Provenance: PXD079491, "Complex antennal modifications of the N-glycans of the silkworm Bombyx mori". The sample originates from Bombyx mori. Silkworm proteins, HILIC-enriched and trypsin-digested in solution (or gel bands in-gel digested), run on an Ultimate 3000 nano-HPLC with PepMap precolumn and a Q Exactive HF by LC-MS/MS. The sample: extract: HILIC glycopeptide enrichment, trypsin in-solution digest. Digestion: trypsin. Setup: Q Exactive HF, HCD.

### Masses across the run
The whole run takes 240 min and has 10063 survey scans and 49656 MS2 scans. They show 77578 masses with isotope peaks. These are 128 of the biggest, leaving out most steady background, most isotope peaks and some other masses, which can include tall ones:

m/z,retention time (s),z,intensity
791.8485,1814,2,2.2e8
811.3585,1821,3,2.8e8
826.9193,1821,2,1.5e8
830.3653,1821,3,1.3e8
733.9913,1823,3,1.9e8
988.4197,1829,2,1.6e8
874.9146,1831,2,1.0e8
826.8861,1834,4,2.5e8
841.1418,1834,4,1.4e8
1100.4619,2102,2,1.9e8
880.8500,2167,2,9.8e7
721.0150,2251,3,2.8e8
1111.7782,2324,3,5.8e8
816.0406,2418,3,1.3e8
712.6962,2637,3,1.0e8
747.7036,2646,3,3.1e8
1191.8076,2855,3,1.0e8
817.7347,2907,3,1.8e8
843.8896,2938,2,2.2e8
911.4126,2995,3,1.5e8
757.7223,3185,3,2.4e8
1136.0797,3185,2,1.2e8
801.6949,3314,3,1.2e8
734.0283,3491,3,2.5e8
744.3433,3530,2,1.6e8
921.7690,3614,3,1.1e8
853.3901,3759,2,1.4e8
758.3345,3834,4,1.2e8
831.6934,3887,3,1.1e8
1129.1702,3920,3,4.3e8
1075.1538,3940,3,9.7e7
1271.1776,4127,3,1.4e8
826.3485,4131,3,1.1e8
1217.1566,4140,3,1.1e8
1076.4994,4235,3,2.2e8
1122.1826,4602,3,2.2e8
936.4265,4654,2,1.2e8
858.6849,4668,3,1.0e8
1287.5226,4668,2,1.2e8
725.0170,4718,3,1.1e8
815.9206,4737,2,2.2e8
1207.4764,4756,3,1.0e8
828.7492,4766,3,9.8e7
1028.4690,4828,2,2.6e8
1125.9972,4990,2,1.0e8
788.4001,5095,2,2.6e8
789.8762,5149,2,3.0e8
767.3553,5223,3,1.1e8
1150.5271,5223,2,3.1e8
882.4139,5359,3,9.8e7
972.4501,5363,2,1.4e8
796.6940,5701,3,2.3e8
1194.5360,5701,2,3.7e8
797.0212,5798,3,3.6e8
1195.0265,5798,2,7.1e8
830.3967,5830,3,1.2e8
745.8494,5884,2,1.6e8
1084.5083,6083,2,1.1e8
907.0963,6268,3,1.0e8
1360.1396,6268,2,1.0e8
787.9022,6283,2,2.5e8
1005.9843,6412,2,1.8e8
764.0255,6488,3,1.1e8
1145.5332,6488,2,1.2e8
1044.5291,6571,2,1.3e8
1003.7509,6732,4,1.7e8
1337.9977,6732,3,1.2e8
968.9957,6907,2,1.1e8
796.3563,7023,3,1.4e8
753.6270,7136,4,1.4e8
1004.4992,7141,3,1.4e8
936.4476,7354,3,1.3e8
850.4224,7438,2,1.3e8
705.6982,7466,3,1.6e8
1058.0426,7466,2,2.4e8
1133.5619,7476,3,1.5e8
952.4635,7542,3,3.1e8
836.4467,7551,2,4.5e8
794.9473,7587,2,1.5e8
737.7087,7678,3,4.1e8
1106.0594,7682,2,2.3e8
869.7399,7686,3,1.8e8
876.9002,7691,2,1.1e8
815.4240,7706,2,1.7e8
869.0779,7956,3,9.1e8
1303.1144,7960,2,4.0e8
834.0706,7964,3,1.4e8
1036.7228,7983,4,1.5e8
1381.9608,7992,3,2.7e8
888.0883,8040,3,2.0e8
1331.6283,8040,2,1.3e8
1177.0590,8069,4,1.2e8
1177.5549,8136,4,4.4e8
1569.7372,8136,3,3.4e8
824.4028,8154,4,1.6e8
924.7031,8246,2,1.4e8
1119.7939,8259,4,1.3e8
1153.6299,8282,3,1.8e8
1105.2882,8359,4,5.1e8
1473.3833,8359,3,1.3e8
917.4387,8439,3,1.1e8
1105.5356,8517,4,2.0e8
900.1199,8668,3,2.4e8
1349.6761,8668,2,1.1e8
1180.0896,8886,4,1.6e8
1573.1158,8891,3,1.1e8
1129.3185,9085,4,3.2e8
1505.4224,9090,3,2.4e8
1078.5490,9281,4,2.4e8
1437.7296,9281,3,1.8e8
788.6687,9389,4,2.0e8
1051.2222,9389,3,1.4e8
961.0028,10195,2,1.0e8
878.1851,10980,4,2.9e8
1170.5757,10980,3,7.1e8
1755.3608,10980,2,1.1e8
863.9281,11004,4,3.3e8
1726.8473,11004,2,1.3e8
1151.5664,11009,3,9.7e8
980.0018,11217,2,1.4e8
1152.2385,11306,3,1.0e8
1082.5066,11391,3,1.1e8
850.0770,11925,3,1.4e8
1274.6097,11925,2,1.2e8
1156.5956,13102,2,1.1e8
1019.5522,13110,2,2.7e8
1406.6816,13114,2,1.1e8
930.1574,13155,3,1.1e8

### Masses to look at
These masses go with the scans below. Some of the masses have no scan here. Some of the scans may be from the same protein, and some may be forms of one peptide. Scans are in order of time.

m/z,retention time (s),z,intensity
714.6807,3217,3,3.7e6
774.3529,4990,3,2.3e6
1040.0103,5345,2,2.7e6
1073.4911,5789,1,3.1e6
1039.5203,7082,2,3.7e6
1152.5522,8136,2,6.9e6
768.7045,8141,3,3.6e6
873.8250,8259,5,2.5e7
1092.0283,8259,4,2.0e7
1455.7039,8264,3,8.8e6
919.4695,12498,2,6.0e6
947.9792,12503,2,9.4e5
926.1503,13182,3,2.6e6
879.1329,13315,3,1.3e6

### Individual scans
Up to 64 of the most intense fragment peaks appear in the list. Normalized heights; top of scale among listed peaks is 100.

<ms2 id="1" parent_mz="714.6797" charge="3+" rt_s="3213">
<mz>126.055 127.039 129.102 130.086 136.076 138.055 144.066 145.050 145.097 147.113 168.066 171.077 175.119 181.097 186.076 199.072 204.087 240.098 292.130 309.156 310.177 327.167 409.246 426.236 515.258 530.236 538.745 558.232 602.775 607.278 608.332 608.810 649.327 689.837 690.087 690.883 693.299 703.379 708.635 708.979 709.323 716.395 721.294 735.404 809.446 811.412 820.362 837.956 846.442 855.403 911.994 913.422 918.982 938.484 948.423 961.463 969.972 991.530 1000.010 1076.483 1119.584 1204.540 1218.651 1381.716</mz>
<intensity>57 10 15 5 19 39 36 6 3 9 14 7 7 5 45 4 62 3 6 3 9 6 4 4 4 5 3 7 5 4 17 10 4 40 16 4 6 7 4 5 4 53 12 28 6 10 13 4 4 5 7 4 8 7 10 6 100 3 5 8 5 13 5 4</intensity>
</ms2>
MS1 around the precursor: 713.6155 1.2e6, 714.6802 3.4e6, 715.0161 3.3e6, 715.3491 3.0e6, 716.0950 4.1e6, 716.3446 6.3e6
Suggested sequence: YQEHYVQQQPT[Glycan:O-HexNAc1]QVYK 0.90
From: DUF243 domain-containing protein (100379330, A0A8R2HN22)
What each peak is: 969.972: Y0 2+, 204.087: oxonium HexNAc, 186.076: oxonium HexNAc-H2O, 138.055: oxonium HexNAc fragment, 144.066: oxonium HexNAc fragment, 735.404: y6, 136.076: imm. Y, 129.102: y1-H2O, 168.066: oxonium HexNAc-2H2O, 820.362: b6, 1204.540: b9, 721.294: b5, 948.423: b7, 310.177: y2, 147.113: y1, 1076.483: b8, 558.232: b4, 327.167: int. QPT, 693.299: a5, 292.130: b2, 1218.651: y10, 130.086: y1-NH3, 530.236: b8-NH3 2+, 602.775: b9 2+, 1119.584: y9, 1381.716: y11, 846.442: y7-NH3, 426.236: int. PTQV, 409.246: y3, 538.745: b8 2+, 991.530: y8, 309.156: int. QPT-H2O

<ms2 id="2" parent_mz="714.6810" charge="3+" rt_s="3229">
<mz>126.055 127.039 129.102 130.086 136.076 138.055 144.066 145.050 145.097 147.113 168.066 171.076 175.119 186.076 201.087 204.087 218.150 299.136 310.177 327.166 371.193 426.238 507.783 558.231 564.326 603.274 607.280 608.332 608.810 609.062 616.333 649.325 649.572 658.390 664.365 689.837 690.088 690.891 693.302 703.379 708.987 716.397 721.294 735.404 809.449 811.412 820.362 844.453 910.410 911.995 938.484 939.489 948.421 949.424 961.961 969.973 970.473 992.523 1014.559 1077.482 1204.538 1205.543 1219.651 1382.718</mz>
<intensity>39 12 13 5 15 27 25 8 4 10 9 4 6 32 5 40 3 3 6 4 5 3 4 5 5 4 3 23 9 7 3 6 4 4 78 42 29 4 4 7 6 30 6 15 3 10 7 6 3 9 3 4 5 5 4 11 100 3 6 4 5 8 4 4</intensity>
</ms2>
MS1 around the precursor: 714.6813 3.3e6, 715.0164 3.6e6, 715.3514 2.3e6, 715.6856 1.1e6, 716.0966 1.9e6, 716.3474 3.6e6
Suggested sequence: YQEHYVQQQPT[Glycan:O-HexNAc1]QVYK 0.90
From: DUF243 domain-containing protein (100379330, A0A8R2HN22)
What each peak is: 204.087: oxonium HexNAc, 186.076: oxonium HexNAc-H2O, 138.055: oxonium HexNAc fragment, 144.066: oxonium HexNAc fragment, 136.076: imm. Y, 735.404: y6, 129.102: y1-H2O, 969.973: Y0 2+, 147.113: y1, 168.066: oxonium HexNAc-2H2O, 820.362: b6, 310.177: y2, 721.294: b5, 558.231: b4, 949.424: b7 iso1, 948.421: b7, 130.086: y1-NH3, 1204.538: b9, 327.166: int. QPT, 693.302: a5, 426.238: int. PTQV

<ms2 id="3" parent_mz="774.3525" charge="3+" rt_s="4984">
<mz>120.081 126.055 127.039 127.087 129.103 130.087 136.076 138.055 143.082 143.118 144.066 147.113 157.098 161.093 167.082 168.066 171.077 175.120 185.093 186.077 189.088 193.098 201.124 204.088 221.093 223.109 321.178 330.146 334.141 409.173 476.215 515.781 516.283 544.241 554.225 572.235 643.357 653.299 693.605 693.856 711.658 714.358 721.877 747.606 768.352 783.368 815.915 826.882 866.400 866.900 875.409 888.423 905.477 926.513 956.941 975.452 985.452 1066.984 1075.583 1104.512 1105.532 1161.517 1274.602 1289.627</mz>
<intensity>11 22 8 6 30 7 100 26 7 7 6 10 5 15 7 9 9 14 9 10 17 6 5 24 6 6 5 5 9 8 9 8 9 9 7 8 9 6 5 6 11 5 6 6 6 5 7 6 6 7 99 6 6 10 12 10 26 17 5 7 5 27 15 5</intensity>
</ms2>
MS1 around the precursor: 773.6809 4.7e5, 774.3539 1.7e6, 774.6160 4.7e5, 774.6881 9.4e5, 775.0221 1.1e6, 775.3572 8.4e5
Suggested sequence: TSYGYPSYQLGESSSHQQSSK 0.99
From: DUF243 domain-containing protein (100379330, A0A8R2HN22)
What each peak is: 136.076: imm. Y, 875.409: y16 2+, 129.103: y1-H2O, 1161.517: y11, 985.452: y18 2+, 1066.984: y19 2+, 189.088: b2, 161.093: y3 2+, 1274.602: y12, 956.941: y17 2+, 711.658: y19 3+, 975.452: y9, 147.113: y1, 476.215: int. PSYQ, 334.141: b3-H2O, 171.077: b2-H2O, 544.241: y10-NH3 2+, 185.093: int. PS, 409.173: b4, 572.235: b5, 130.087: y1-NH3, 167.082: int. PS-H2O, 866.900: y16-NH3 2+, 554.225: b5-H2O, 768.352: p-H2O 3+, 826.882: y15 2+, 866.400: y16-H2O 2+, 221.093: int. YG, 193.098: int. YG-CO, 888.423: y8, 783.368: y14 2+, 157.098: int. PS-CO, 714.358: y6, 321.178: y3

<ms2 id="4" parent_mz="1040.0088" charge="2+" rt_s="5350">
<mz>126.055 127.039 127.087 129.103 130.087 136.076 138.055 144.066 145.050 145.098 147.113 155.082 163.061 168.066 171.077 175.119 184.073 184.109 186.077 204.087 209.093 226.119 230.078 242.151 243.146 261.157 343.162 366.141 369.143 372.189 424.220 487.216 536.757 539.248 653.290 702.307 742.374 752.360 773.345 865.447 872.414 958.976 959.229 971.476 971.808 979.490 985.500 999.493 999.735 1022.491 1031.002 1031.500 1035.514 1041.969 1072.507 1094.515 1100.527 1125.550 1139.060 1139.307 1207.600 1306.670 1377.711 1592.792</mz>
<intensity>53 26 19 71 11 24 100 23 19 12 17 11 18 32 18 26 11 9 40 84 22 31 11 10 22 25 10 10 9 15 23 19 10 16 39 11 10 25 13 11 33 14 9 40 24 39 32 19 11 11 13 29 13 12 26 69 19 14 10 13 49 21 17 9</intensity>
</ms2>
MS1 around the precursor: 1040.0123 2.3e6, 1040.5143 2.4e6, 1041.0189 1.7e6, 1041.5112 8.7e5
Suggested sequence: NKEDSQAVIN[Deamidated]NIVNDYNK 0.99
From: DUF243 domain-containing protein (100379330, A0A8R2HN22)
What each peak is: 129.103: y1-H2O, 1094.515: y9, 1207.600: y10, 653.290: y5, 979.490: y8, 872.414: b8, 985.500: b9, 226.119: b2-NH3, 1031.500: p-NH3 2+, 752.360: y6, 261.157: y2, 136.076: imm. Y, 424.220: y3, 243.146: b2, 1306.670: y11, 1100.527: b10, 487.216: b4, 1377.711: y12, 147.113: y1, 539.248: y4, 372.189: b3, 1031.002: p-H2O 2+, 773.345: b7, 865.447: y7, 702.307: b6, 130.087: y1-NH3, 230.078: int. N[Deamidated]N, 343.162: int. IN[Deamidated]N, 1592.792: y14

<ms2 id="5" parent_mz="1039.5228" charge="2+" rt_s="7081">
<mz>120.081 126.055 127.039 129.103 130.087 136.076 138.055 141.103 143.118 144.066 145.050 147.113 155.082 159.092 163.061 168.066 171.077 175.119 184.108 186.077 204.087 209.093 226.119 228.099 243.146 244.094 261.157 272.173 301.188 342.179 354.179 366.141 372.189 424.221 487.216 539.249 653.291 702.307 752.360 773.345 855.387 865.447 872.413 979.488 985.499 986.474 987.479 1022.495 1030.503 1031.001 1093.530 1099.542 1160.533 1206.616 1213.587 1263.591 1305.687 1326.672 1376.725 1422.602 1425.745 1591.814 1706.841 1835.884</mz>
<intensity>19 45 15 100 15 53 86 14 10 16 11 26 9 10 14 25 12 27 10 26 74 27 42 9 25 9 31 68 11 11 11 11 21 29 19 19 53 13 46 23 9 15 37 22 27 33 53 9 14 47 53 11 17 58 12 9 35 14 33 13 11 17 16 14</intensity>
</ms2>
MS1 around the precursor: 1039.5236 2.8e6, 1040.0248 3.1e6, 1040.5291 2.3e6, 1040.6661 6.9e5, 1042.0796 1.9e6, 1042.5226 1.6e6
Compared with scan 4, this peptide measures about 0.97 Da lighter. Recurring here: scan 4's y1, y2, y3, y4, y5, y6, y7 and y8. Moved by the same mass: that scan's b10 to 1099.542, y9 to 1093.530, y10 to 1206.616, y11 to 1305.687, y12 to 1376.725.
Suggested sequence: NKEDSQAVINNIVNDYNK 0.99
From: DUF243 domain-containing protein (100379330, A0A8R2HN22)
What each peak is: 129.103: y1-H2O, 1206.616: y10, 136.076: imm. Y, 1093.530: y9, 653.291: y5, 1031.001: p-NH3 2+, 752.360: y6, 226.119: b2-NH3, 872.413: b8, 1305.687: y11, 1376.725: y12, 261.157: y2, 424.221: y3, 985.499: b9, 147.113: y1, 243.146: b2, 773.345: b7, 979.488: y8, 372.189: b3, 487.216: b4, 539.249: y4, 1591.814: y14, 1706.841: y15, 130.087: y1-NH3, 865.447: y7, 1835.884: y16, 1326.672: b12, 1030.503: p-H2O 2+, 702.307: b6, 1213.587: b11, 1425.745: b13, 342.179: int. INN, 1099.542: b10, 354.179: b3-H2O, 855.387: b8-NH3

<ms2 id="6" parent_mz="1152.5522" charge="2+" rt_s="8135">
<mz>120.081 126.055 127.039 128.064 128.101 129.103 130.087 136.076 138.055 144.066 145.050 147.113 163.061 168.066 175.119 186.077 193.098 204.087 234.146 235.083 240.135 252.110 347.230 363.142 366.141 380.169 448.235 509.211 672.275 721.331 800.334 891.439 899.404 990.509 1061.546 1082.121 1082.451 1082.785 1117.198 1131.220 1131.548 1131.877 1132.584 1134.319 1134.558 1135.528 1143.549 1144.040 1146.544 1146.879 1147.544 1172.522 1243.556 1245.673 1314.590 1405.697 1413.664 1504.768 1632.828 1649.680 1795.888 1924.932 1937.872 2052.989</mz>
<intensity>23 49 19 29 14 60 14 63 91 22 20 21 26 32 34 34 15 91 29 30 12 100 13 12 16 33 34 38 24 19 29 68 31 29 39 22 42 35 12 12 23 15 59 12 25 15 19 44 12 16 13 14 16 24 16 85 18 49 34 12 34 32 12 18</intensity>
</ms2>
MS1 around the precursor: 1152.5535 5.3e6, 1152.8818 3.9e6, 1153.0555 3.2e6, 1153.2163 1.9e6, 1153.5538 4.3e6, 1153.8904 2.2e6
Suggested sequence: NHQEYQVC[Carbamidomethyl]IAAVGLTGDIC[Carbamidomethyl]R 0.99
From: Importin N-terminal domain-containing protein (A0A8R2R6G2)
What each peak is: 252.110: b2, 1405.697: y13, 891.439: y8, 136.076: imm. Y, 1132.584: y11, 1504.768: y14, 1144.040: p-NH3 2+, 1061.546: y10, 509.211: b4, 175.119: y1, 1632.828: y15, 1795.888: y16, 448.235: y3, 380.169: b3, 1924.932: y17, 899.404: b7, 235.083: b2-NH3, 800.334: b6, 990.509: y9, 672.275: b5, 1245.673: y12, 1143.549: p-H2O 2+, 721.331: y6, 1413.664: b12, 2052.989: y18, 1243.556: b10, 1314.590: b11, 1172.522: b9, 363.142: b3-NH3

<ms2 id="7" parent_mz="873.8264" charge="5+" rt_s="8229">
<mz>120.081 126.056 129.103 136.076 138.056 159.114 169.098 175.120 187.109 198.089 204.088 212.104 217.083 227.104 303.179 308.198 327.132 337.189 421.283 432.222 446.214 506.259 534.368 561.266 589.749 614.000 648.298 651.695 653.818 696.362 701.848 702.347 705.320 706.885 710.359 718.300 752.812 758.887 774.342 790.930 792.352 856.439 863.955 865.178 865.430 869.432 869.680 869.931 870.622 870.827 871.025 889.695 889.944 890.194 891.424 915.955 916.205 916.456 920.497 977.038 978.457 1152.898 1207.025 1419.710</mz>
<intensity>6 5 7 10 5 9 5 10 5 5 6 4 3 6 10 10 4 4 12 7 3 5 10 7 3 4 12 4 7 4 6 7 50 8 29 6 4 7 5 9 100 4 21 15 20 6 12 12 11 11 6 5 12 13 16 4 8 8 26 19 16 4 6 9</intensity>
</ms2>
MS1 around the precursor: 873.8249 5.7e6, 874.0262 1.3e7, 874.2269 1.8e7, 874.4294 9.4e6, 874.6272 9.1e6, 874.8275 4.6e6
Suggested sequence: LFHDQKPDNPNLPPLLLPEYDKEEATDEQSVSGSEEQR 0.90
From: Peptidase C1A papain C-terminal domain-containing protein (A0A8R1WHM5)
What each peak is: 792.352: y7, 705.320: y6, 710.359: b12 2+, 920.497: b16 2+, 863.955: b15 2+, 977.038: b17 2+, 978.457: y9, 891.424: y8, 648.298: y5, 421.283: int. LPPL, 534.368: int. PPLLL, 136.076: imm. Y, 175.120: y1, 308.198: int. LPP, 303.179: y2, 1419.710: b12, 159.114: int. SV-CO, 653.818: b11 2+, 561.266: y4, 432.222: y3, 758.887: b13 2+, 702.347: b12-NH3 2+ iso1, 227.104: int. PE, 120.081: imm. F, 701.848: b12-NH3 2+, 1207.025: y21 2+, 774.342: y7-H2O, 187.109: int. SV, 506.259: b13 3+, 169.098: int. SV-H2O, 614.000: b16 3+, 212.104: int. NP, 651.695: b17 3+, 327.132: int. PDN, 217.083: int. TD, 446.214: y8 2+

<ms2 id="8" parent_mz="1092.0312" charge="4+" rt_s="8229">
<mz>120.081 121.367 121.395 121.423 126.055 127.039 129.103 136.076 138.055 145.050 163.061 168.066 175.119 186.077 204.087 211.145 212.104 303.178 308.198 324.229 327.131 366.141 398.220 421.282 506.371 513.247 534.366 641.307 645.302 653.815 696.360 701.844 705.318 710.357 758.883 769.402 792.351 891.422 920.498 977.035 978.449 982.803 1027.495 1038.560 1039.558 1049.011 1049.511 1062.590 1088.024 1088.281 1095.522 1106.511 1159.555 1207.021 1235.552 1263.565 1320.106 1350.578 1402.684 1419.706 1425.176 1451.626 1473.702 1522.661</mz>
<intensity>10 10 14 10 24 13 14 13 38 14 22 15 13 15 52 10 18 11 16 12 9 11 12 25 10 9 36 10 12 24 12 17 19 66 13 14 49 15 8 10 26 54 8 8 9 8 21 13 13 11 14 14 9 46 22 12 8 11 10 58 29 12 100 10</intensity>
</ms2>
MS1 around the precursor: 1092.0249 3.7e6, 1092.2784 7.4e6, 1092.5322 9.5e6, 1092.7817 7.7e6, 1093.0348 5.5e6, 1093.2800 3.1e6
The same neutral mass as scan 7, in a different charge state and at about the same time. Recurring here: scan 7's b17 2+, y1, y2, y6, y7, y8, y9 and y21 2+.
Suggested sequence: LFHDQKPDNPNLPPLLLPEYDKEEATDEQSVSGSEEQR 0.99
From: Peptidase C1A papain C-terminal domain-containing protein (A0A8R1WHM5)
What each peak is: 1473.702: y26 2+, 710.357: b12 2+, 1419.706: b12, 982.803: y26 3+, 792.351: y7, 1207.021: y21 2+, 534.366: int. PPLLL, 1425.176: y25 2+, 978.449: y9, 421.282: int. LPPL, 653.815: b11 2+, 1235.552: y11, 705.318: y6, 212.104: int. NP, 701.844: b12-NH3 2+, 308.198: int. LPP, 891.422: y8, 1095.522: b9, 769.402: b6, 1106.511: y10, 136.076: imm. Y, 175.119: y1, 758.883: b13 2+, 1263.565: y22 2+, 645.302: b11-NH3 2+, 324.229: int. PLL, 398.220: b3, 1451.626: y13, 303.178: y2, 1350.578: y12, 1522.661: y14, 1402.684: b12-NH3, 641.307: b5, 211.145: int. LP, 977.035: b17 2+, 120.081: imm. F, 327.131: int. PDN, 513.247: b4, 920.498: b16 2+, 1320.106: y23 2+

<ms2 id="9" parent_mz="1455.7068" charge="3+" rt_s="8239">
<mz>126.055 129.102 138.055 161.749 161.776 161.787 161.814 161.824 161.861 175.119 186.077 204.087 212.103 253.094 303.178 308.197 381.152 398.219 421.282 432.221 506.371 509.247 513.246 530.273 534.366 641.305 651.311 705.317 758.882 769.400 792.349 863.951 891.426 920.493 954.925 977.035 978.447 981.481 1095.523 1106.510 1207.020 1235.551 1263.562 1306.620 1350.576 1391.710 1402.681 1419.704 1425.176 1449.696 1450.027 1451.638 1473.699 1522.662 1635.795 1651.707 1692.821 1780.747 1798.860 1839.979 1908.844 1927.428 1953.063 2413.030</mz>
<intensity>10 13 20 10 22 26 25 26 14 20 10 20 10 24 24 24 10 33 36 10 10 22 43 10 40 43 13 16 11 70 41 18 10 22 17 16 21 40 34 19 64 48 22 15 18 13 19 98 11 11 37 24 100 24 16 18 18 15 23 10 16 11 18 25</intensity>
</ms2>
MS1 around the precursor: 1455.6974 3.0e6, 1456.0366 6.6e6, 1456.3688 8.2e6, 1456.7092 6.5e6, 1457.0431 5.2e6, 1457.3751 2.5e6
The same neutral mass as scan 8, in a different charge state and at about the same time. Recurring here: scan 8's y11, y12, y13, y14, y21 2+, y22 2+, y25 2+ and y26 2+.
Suggested sequence: LFHDQKPDNPNLPPLLLPEYDKEEATDEQSVSGSEEQR 0.99
From: Peptidase C1A papain C-terminal domain-containing protein (A0A8R1WHM5)
What each peak is: 1473.699: y26 2+, 1419.704: b12, 769.400: b6, 1207.020: y21 2+, 1235.551: y11, 641.305: b5, 513.246: b4, 792.349: y7, 534.366: int. PPLLL, 981.481: b8, 1450.027: p-NH3 3+, 421.282: int. LPPL, 1095.523: b9, 398.219: b3, 2413.030: y21, 308.197: int. LPP, 1451.638: y13, 303.178: y2, 1522.662: y14, 253.094: int. HD, 1798.860: y32 2+, 1263.562: y22 2+, 509.247: int. HDQK, 920.493: b16 2+, 978.447: y9, 175.119: y1, 1402.681: b12-NH3, 1106.510: y10, 863.951: b15 2+, 1692.821: y30 2+, 1651.707: y15, 1953.063: b17, 1350.576: y12, 954.925: y17 2+, 705.317: y6, 977.035: b17 2+, 1908.844: y17, 1635.795: y29 2+, 1780.747: y16, 1306.620: b11, 651.311: int. PDNPNL, 1391.710: a12, 1425.176: y25 2+, 1449.696: p-H2O 3+, 758.882: b13 2+, 432.221: y3, 891.426: y8, 381.152: int. HDQ, 1839.979: b16, 212.103: int. NP

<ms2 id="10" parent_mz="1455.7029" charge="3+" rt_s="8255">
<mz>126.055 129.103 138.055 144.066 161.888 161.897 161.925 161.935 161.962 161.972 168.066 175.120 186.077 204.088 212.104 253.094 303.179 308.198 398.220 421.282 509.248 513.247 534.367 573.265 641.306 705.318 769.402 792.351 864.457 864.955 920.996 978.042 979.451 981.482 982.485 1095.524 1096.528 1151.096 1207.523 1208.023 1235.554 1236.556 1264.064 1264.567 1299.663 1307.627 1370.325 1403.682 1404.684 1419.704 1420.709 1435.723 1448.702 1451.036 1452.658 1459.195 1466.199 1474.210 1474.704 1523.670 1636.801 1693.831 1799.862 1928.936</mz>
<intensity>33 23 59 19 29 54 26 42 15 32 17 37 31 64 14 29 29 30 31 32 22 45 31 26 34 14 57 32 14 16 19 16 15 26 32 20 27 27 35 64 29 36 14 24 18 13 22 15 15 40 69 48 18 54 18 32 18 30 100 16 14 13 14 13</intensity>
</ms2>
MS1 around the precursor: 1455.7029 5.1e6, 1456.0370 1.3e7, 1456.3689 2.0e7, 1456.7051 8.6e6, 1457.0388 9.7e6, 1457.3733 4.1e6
The same neutral mass as scan 7, at another charge and at about the same time. Recurring here: scan 7's b12, y1, y2, y6 and y7.
Suggested sequence: LFHDQKPDNPNLPPLLLPEYDKEEATDEQSVSGSEEQR 0.90
From: Peptidase C1A papain C-terminal domain-containing protein (A0A8R1WHM5)
What each peak is: 1420.709: b12 iso1, 769.402: b6, 513.247: b4, 1419.704: b12, 175.120: y1, 1236.556: y11 iso1, 641.306: b5, 421.282: int. LPPL, 792.351: y7, 982.485: b8 iso1, 534.367: int. PPLLL, 398.220: b3, 308.198: int. LPP, 1235.554: y11, 303.179: y2, 1096.528: b9 iso1, 981.482: b8, 509.248: int. HDQK, 1095.524: b9, 705.318: y6

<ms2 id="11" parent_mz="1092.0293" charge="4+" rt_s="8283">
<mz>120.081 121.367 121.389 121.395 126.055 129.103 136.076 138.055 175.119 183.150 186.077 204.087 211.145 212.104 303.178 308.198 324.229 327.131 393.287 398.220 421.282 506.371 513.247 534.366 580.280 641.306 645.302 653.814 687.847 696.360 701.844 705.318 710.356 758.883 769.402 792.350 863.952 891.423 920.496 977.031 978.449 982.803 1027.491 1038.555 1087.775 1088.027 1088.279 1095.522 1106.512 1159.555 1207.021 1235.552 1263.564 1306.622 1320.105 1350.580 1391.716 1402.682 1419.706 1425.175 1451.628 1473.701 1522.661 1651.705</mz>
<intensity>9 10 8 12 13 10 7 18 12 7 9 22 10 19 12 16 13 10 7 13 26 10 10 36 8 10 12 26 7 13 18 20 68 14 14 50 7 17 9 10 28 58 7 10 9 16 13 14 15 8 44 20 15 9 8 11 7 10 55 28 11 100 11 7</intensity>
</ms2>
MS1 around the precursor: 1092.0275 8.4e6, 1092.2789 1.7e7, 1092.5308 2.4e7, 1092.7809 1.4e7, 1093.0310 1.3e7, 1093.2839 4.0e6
The same neutral mass as scan 10, in a different charge state and at about the same time. Recurring here: that scan's b6, b9, b12, y1, y2, y6, y7 and y11.
Suggested sequence: LFHDQKPDNPNLPPLLLPEYDKEEATDEQSVSGSEEQR 0.99
From: Peptidase C1A papain C-terminal domain-containing protein (A0A8R1WHM5)
What each peak is: 1473.701: y26 2+, 710.356: b12 2+, 982.803: y26 3+, 1419.706: b12, 792.350: y7, 1207.021: y21 2+, 534.366: int. PPLLL, 1425.175: y25 2+, 978.449: y9, 421.282: int. LPPL, 653.814: b11 2+, 705.318: y6, 1235.552: y11, 212.104: int. NP, 701.844: b12-NH3 2+, 891.423: y8, 308.198: int. LPP, 1088.027: p-NH3 4+ iso1, 1263.564: y22 2+, 1106.512: y10, 758.883: b13 2+, 1095.522: b9, 769.402: b6, 1088.279: p-NH3 4+ iso2, 398.220: b3, 324.229: int. PLL, 303.178: y2, 645.302: b11-NH3 2+, 175.119: y1, 1350.580: y12, 1451.628: y13, 1522.661: y14, 513.247: b4, 977.031: b17 2+, 327.131: int. PDN, 641.306: b5, 211.145: int. LP, 1402.682: b12-NH3, 920.496: b16 2+, 120.081: imm. F, 1087.775: p-NH3 4+, 1306.622: b11, 1320.105: y23 2+, 183.150: int. LP-CO, 863.952: b15 2+, 1651.705: y15, 136.076: imm. Y, 1391.716: a12

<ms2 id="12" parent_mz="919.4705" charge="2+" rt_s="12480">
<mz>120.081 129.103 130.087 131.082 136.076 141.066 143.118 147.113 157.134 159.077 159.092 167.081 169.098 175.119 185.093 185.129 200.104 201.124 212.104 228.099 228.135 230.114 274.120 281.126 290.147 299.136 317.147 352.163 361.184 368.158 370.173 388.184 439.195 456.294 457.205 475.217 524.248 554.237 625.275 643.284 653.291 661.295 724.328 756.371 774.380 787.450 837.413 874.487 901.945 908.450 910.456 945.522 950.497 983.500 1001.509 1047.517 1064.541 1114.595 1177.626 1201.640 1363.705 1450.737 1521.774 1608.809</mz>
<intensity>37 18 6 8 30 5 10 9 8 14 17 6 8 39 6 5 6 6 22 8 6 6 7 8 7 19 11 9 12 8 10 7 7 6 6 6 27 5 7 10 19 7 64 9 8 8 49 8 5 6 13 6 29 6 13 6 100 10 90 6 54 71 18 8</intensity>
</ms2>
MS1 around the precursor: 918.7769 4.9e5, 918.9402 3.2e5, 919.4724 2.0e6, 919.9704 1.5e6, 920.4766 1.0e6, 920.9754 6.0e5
Suggested sequence: ASASASWLNLIAEYADR 0.99
From: Peptidase C1A papain C-terminal domain-containing protein (A0A8R1WHM5)
What each peak is: 1064.541: y9, 1177.626: y10, 1450.737: y12, 724.328: y6, 1363.705: y11, 837.413: y7, 175.119: y1, 136.076: imm. Y, 950.497: y8, 524.248: y4, 212.104: b3-H2O, 299.136: b4-H2O, 653.291: y5, 1521.774: y13, 159.092: imm. W, 159.077: b2, 910.456: p-H2O 2+, 1001.509: b10, 361.184: y3, 317.147: b4, 1114.595: b11, 370.173: b5-H2O, 643.284: b7-H2O, 756.371: b8-H2O, 1608.809: y14, 774.380: b8, 131.082: a2, 157.134: int. IA-CO, 274.120: int. SW, 290.147: y2, 388.184: b5, 661.295: b7, 457.205: b6-H2O, 1047.517: y9-NH3, 475.217: b6, 230.114: b3, 228.135: int. LN, 983.500: b10-H2O, 141.066: b2-H2O, 185.129: int. IA

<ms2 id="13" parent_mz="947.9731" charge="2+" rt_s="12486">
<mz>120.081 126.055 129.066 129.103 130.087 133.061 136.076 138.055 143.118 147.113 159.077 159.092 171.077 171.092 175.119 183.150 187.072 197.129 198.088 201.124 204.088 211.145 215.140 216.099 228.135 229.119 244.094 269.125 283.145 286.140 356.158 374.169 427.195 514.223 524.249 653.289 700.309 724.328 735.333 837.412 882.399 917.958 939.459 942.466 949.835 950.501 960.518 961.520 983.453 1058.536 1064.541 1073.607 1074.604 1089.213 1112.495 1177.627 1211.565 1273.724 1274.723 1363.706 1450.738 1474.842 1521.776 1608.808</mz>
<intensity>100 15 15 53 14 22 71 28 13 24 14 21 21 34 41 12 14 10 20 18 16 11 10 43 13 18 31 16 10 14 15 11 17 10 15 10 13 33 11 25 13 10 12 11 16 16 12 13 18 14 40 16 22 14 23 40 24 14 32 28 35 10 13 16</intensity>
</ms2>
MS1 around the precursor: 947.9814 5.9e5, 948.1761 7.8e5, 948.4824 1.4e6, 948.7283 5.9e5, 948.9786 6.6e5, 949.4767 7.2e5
Compared with scan 12, the neutral mass is about 57.01 Da heavier. Recurring here: scan 12's y7, y8, y9, y10, y11, y12, y13 and y14. Shifted by that mass: that scan's b10 to 1058.536.
Suggested sequence: [Carbamidomethyl]-ASASASWLNLIAEYADR 0.85
From: Peptidase C1A papain C-terminal domain-containing protein (A0A8R1WHM5)
What each peak is: 136.076: imm. Y, 216.099: b2, 175.119: y1, 1064.541: y9, 1177.627: y10, 1450.738: y12, 724.328: y6, 1363.706: y11, 837.412: y7, 159.092: imm. W, 198.088: b2-H2O, 427.195: b5-H2O, 950.501: y8, 1608.808: y14, 269.125: b3-H2O, 129.066: b1, 524.249: y4, 356.158: b4-H2O, 1058.536: b10, 187.072: int. AD, 159.077: int. SA, 700.309: b7-H2O, 1521.776: y13, 228.135: int. LN, 939.459: p-NH3 2+, 374.169: b4, 514.223: b6-H2O, 653.289: y5

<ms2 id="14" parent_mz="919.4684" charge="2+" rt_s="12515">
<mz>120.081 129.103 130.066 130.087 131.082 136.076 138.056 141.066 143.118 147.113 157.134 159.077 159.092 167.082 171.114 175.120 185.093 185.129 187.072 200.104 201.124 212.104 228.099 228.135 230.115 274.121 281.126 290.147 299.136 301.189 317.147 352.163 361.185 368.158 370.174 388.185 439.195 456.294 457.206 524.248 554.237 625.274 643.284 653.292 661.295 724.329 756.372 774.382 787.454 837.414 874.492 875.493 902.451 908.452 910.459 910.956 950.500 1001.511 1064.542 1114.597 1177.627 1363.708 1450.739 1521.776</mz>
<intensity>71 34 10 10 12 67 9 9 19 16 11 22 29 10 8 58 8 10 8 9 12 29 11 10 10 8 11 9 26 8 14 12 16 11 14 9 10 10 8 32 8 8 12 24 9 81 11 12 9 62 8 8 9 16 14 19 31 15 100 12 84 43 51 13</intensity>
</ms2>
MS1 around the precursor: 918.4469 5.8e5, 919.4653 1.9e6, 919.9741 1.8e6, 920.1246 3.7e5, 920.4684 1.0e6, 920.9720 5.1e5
Same precursor as scan 12. The peaks in common include scan 12's y6, y7, y8, y9, y10, y11, y12 and y13.
Suggested sequence: ASASASWLNLIAEYADR 0.99
From: Peptidase C1A papain C-terminal domain-containing protein (A0A8R1WHM5)
What each peak is: 1064.542: y9, 1177.627: y10, 724.329: y6, 136.076: imm. Y, 837.414: y7, 175.120: y1, 1450.739: y12, 1363.708: y11, 524.248: y4, 950.500: y8, 212.104: b3-H2O, 159.092: imm. W, 299.136: b4-H2O, 653.292: y5, 159.077: b2, 910.956: p-NH3 2+, 361.185: y3, 1001.511: b10, 370.174: b5-H2O, 910.459: p-H2O 2+, 317.147: b4, 1521.776: y13, 643.284: b7-H2O, 131.082: a2, 1114.597: b11, 774.382: b8, 157.134: int. IA-CO, 756.372: b8-H2O, 185.129: int. IA, 230.115: b3, 228.135: int. LN, 290.147: y2, 141.066: b2-H2O, 388.185: b5, 661.295: b7, 274.121: int. SW, 457.206: b6-H2O, 187.072: int. AD

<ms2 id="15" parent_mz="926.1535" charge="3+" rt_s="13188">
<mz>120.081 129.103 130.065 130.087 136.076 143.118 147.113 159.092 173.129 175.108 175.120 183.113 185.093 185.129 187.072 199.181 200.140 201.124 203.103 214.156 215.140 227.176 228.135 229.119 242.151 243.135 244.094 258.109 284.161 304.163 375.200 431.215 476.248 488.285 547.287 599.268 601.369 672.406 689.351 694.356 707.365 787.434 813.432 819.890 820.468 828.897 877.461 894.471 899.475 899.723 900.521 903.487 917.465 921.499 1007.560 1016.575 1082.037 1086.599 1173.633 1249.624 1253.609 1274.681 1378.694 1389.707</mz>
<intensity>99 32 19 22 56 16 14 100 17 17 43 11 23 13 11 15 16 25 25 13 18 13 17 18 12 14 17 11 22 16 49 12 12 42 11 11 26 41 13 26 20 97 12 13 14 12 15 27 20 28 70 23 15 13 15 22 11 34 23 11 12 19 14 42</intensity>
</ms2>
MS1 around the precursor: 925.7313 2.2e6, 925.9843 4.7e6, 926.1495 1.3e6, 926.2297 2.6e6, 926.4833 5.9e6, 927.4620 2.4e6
Suggested sequence: VTPDDAPQISDTIMTALLTVFASNAGK 0.90
From: Importin N-terminal domain-containing protein (A0A8R2R6G2)
What each peak is: 120.081: imm. F, 129.103: y1-H2O, 894.471: y9, 694.356: y7, 201.124: b2, 130.087: y1-NH3, 173.129: a2, 1007.560: y10, 147.113: y1, 476.248: y5, 599.268: b6, 547.287: y6, 183.113: b2-H2O

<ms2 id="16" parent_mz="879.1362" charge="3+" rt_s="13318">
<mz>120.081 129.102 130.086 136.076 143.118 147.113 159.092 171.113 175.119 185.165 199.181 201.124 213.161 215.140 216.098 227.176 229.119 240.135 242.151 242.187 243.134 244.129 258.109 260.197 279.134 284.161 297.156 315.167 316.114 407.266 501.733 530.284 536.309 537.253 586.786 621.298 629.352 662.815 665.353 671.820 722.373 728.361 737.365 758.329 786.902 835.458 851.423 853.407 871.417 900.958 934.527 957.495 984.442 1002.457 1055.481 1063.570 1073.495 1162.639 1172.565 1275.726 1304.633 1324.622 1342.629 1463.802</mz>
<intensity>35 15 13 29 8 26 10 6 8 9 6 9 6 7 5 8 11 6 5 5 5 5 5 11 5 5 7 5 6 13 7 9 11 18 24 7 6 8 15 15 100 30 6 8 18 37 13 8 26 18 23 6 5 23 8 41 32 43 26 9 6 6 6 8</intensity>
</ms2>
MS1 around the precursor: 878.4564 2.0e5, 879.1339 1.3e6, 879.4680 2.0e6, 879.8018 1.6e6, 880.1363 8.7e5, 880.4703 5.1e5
Suggested sequence: AGSVQEDALMAVSTLVEVLGEEFLK 0.99
From: Importin N-terminal domain-containing protein (A0A8R2R6G2)
What each peak is: 722.373: y6, 1162.639: y10, 1063.570: y9, 835.458: y7, 120.081: imm. F, 1073.495: b11, 147.113: y1, 871.417: b9, 1172.565: b12, 934.527: y8, 1002.457: b10, 129.102: y1-H2O, 665.353: y5, 407.266: y3, 130.086: y1-NH3, 229.119: int. VE, 260.197: y2, 536.309: y4, 1275.726: y11, 185.165: int. LV-CO, 201.124: int. VE-CO, 143.118: int. AV-CO, 1055.481: b11-H2O, 758.329: b8, 853.407: b9-H2O, 1463.802: y13, 215.140: int. TL, 297.156: b4-H2O, 316.114: int. EDA, 1342.629: b14-H2O, 171.113: int. AV, 213.161: int. LV, 216.098: b3, 244.129: int. GSV, 242.187: y2-H2O, 258.109: int. QE, 315.167: b4, 984.442: b10-H2O

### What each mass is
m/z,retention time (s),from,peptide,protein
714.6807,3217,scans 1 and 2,YQEHYVQQQPT[Glycan:O-HexNAc1]QVYK,DUF243 domain-containing protein (A0A8R2HN22)
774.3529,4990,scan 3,TSYGYPSYQLGESSSHQQSSK,DUF243 domain-containing protein (A0A8R2HN22)
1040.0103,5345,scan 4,NKEDSQAVIN[Deamidated]NIVNDYNK,DUF243 domain-containing protein (A0A8R2HN22)
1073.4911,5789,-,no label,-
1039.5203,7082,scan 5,NKEDSQAVINNIVNDYNK,DUF243 domain-containing protein (A0A8R2HN22)
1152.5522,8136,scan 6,NHQEYQVC[Carbamidomethyl]IAAVGLTGDIC[Carbamidomethyl]R,Importin N-terminal domain-containing protein (A0A8R2R6G2)
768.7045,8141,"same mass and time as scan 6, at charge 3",NHQEYQVC[Carbamidomethyl]IAAVGLTGDIC[Carbamidomethyl]R,Importin N-terminal domain-containing protein (A0A8R2R6G2)
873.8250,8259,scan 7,LFHDQKPDNPNLPPLLLPEYDKEEATDEQSVSGSEEQR,Peptidase C1A papain C-terminal domain-containing protein (A0A8R1WHM5)
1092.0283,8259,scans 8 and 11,LFHDQKPDNPNLPPLLLPEYDKEEATDEQSVSGSEEQR,Peptidase C1A papain C-terminal domain-containing protein (A0A8R1WHM5)
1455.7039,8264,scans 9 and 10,LFHDQKPDNPNLPPLLLPEYDKEEATDEQSVSGSEEQR,Peptidase C1A papain C-terminal domain-containing protein (A0A8R1WHM5)
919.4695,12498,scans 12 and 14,ASASASWLNLIAEYADR,Peptidase C1A papain C-terminal domain-containing protein (A0A8R1WHM5)
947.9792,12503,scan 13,[Carbamidomethyl]-ASASASWLNLIAEYADR,Peptidase C1A papain C-terminal domain-containing protein (A0A8R1WHM5)
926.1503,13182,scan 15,VTPDDAPQISDTIMTALLTVFASNAGK,Importin N-terminal domain-containing protein (A0A8R2R6G2)
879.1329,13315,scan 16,AGSVQEDALMAVSTLVEVLGEEFLK,Importin N-terminal domain-containing protein (A0A8R2R6G2)

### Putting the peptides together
- Scans 1, 2, 3, 4 and 5: 3 peptides of DUF243 domain-containing protein (100379330, A0A8R2HN22). These scans cover residues 43-63, 204-218 and 311-328 of its 489 residues.
- Scans 6, 15 and 16: 3 peptides of Importin N-terminal domain-containing protein (A0A8R2R6G2). These scans cover residues 600-651 and 666-685 of its 886 residues.
- Scans 7, 8, 9, 10, 11, 12, 13 and 14: 2 peptides of Peptidase C1A papain C-terminal domain-containing protein (A0A8R1WHM5). These scans cover residues 47-63 and 188-225 of its 820 residues.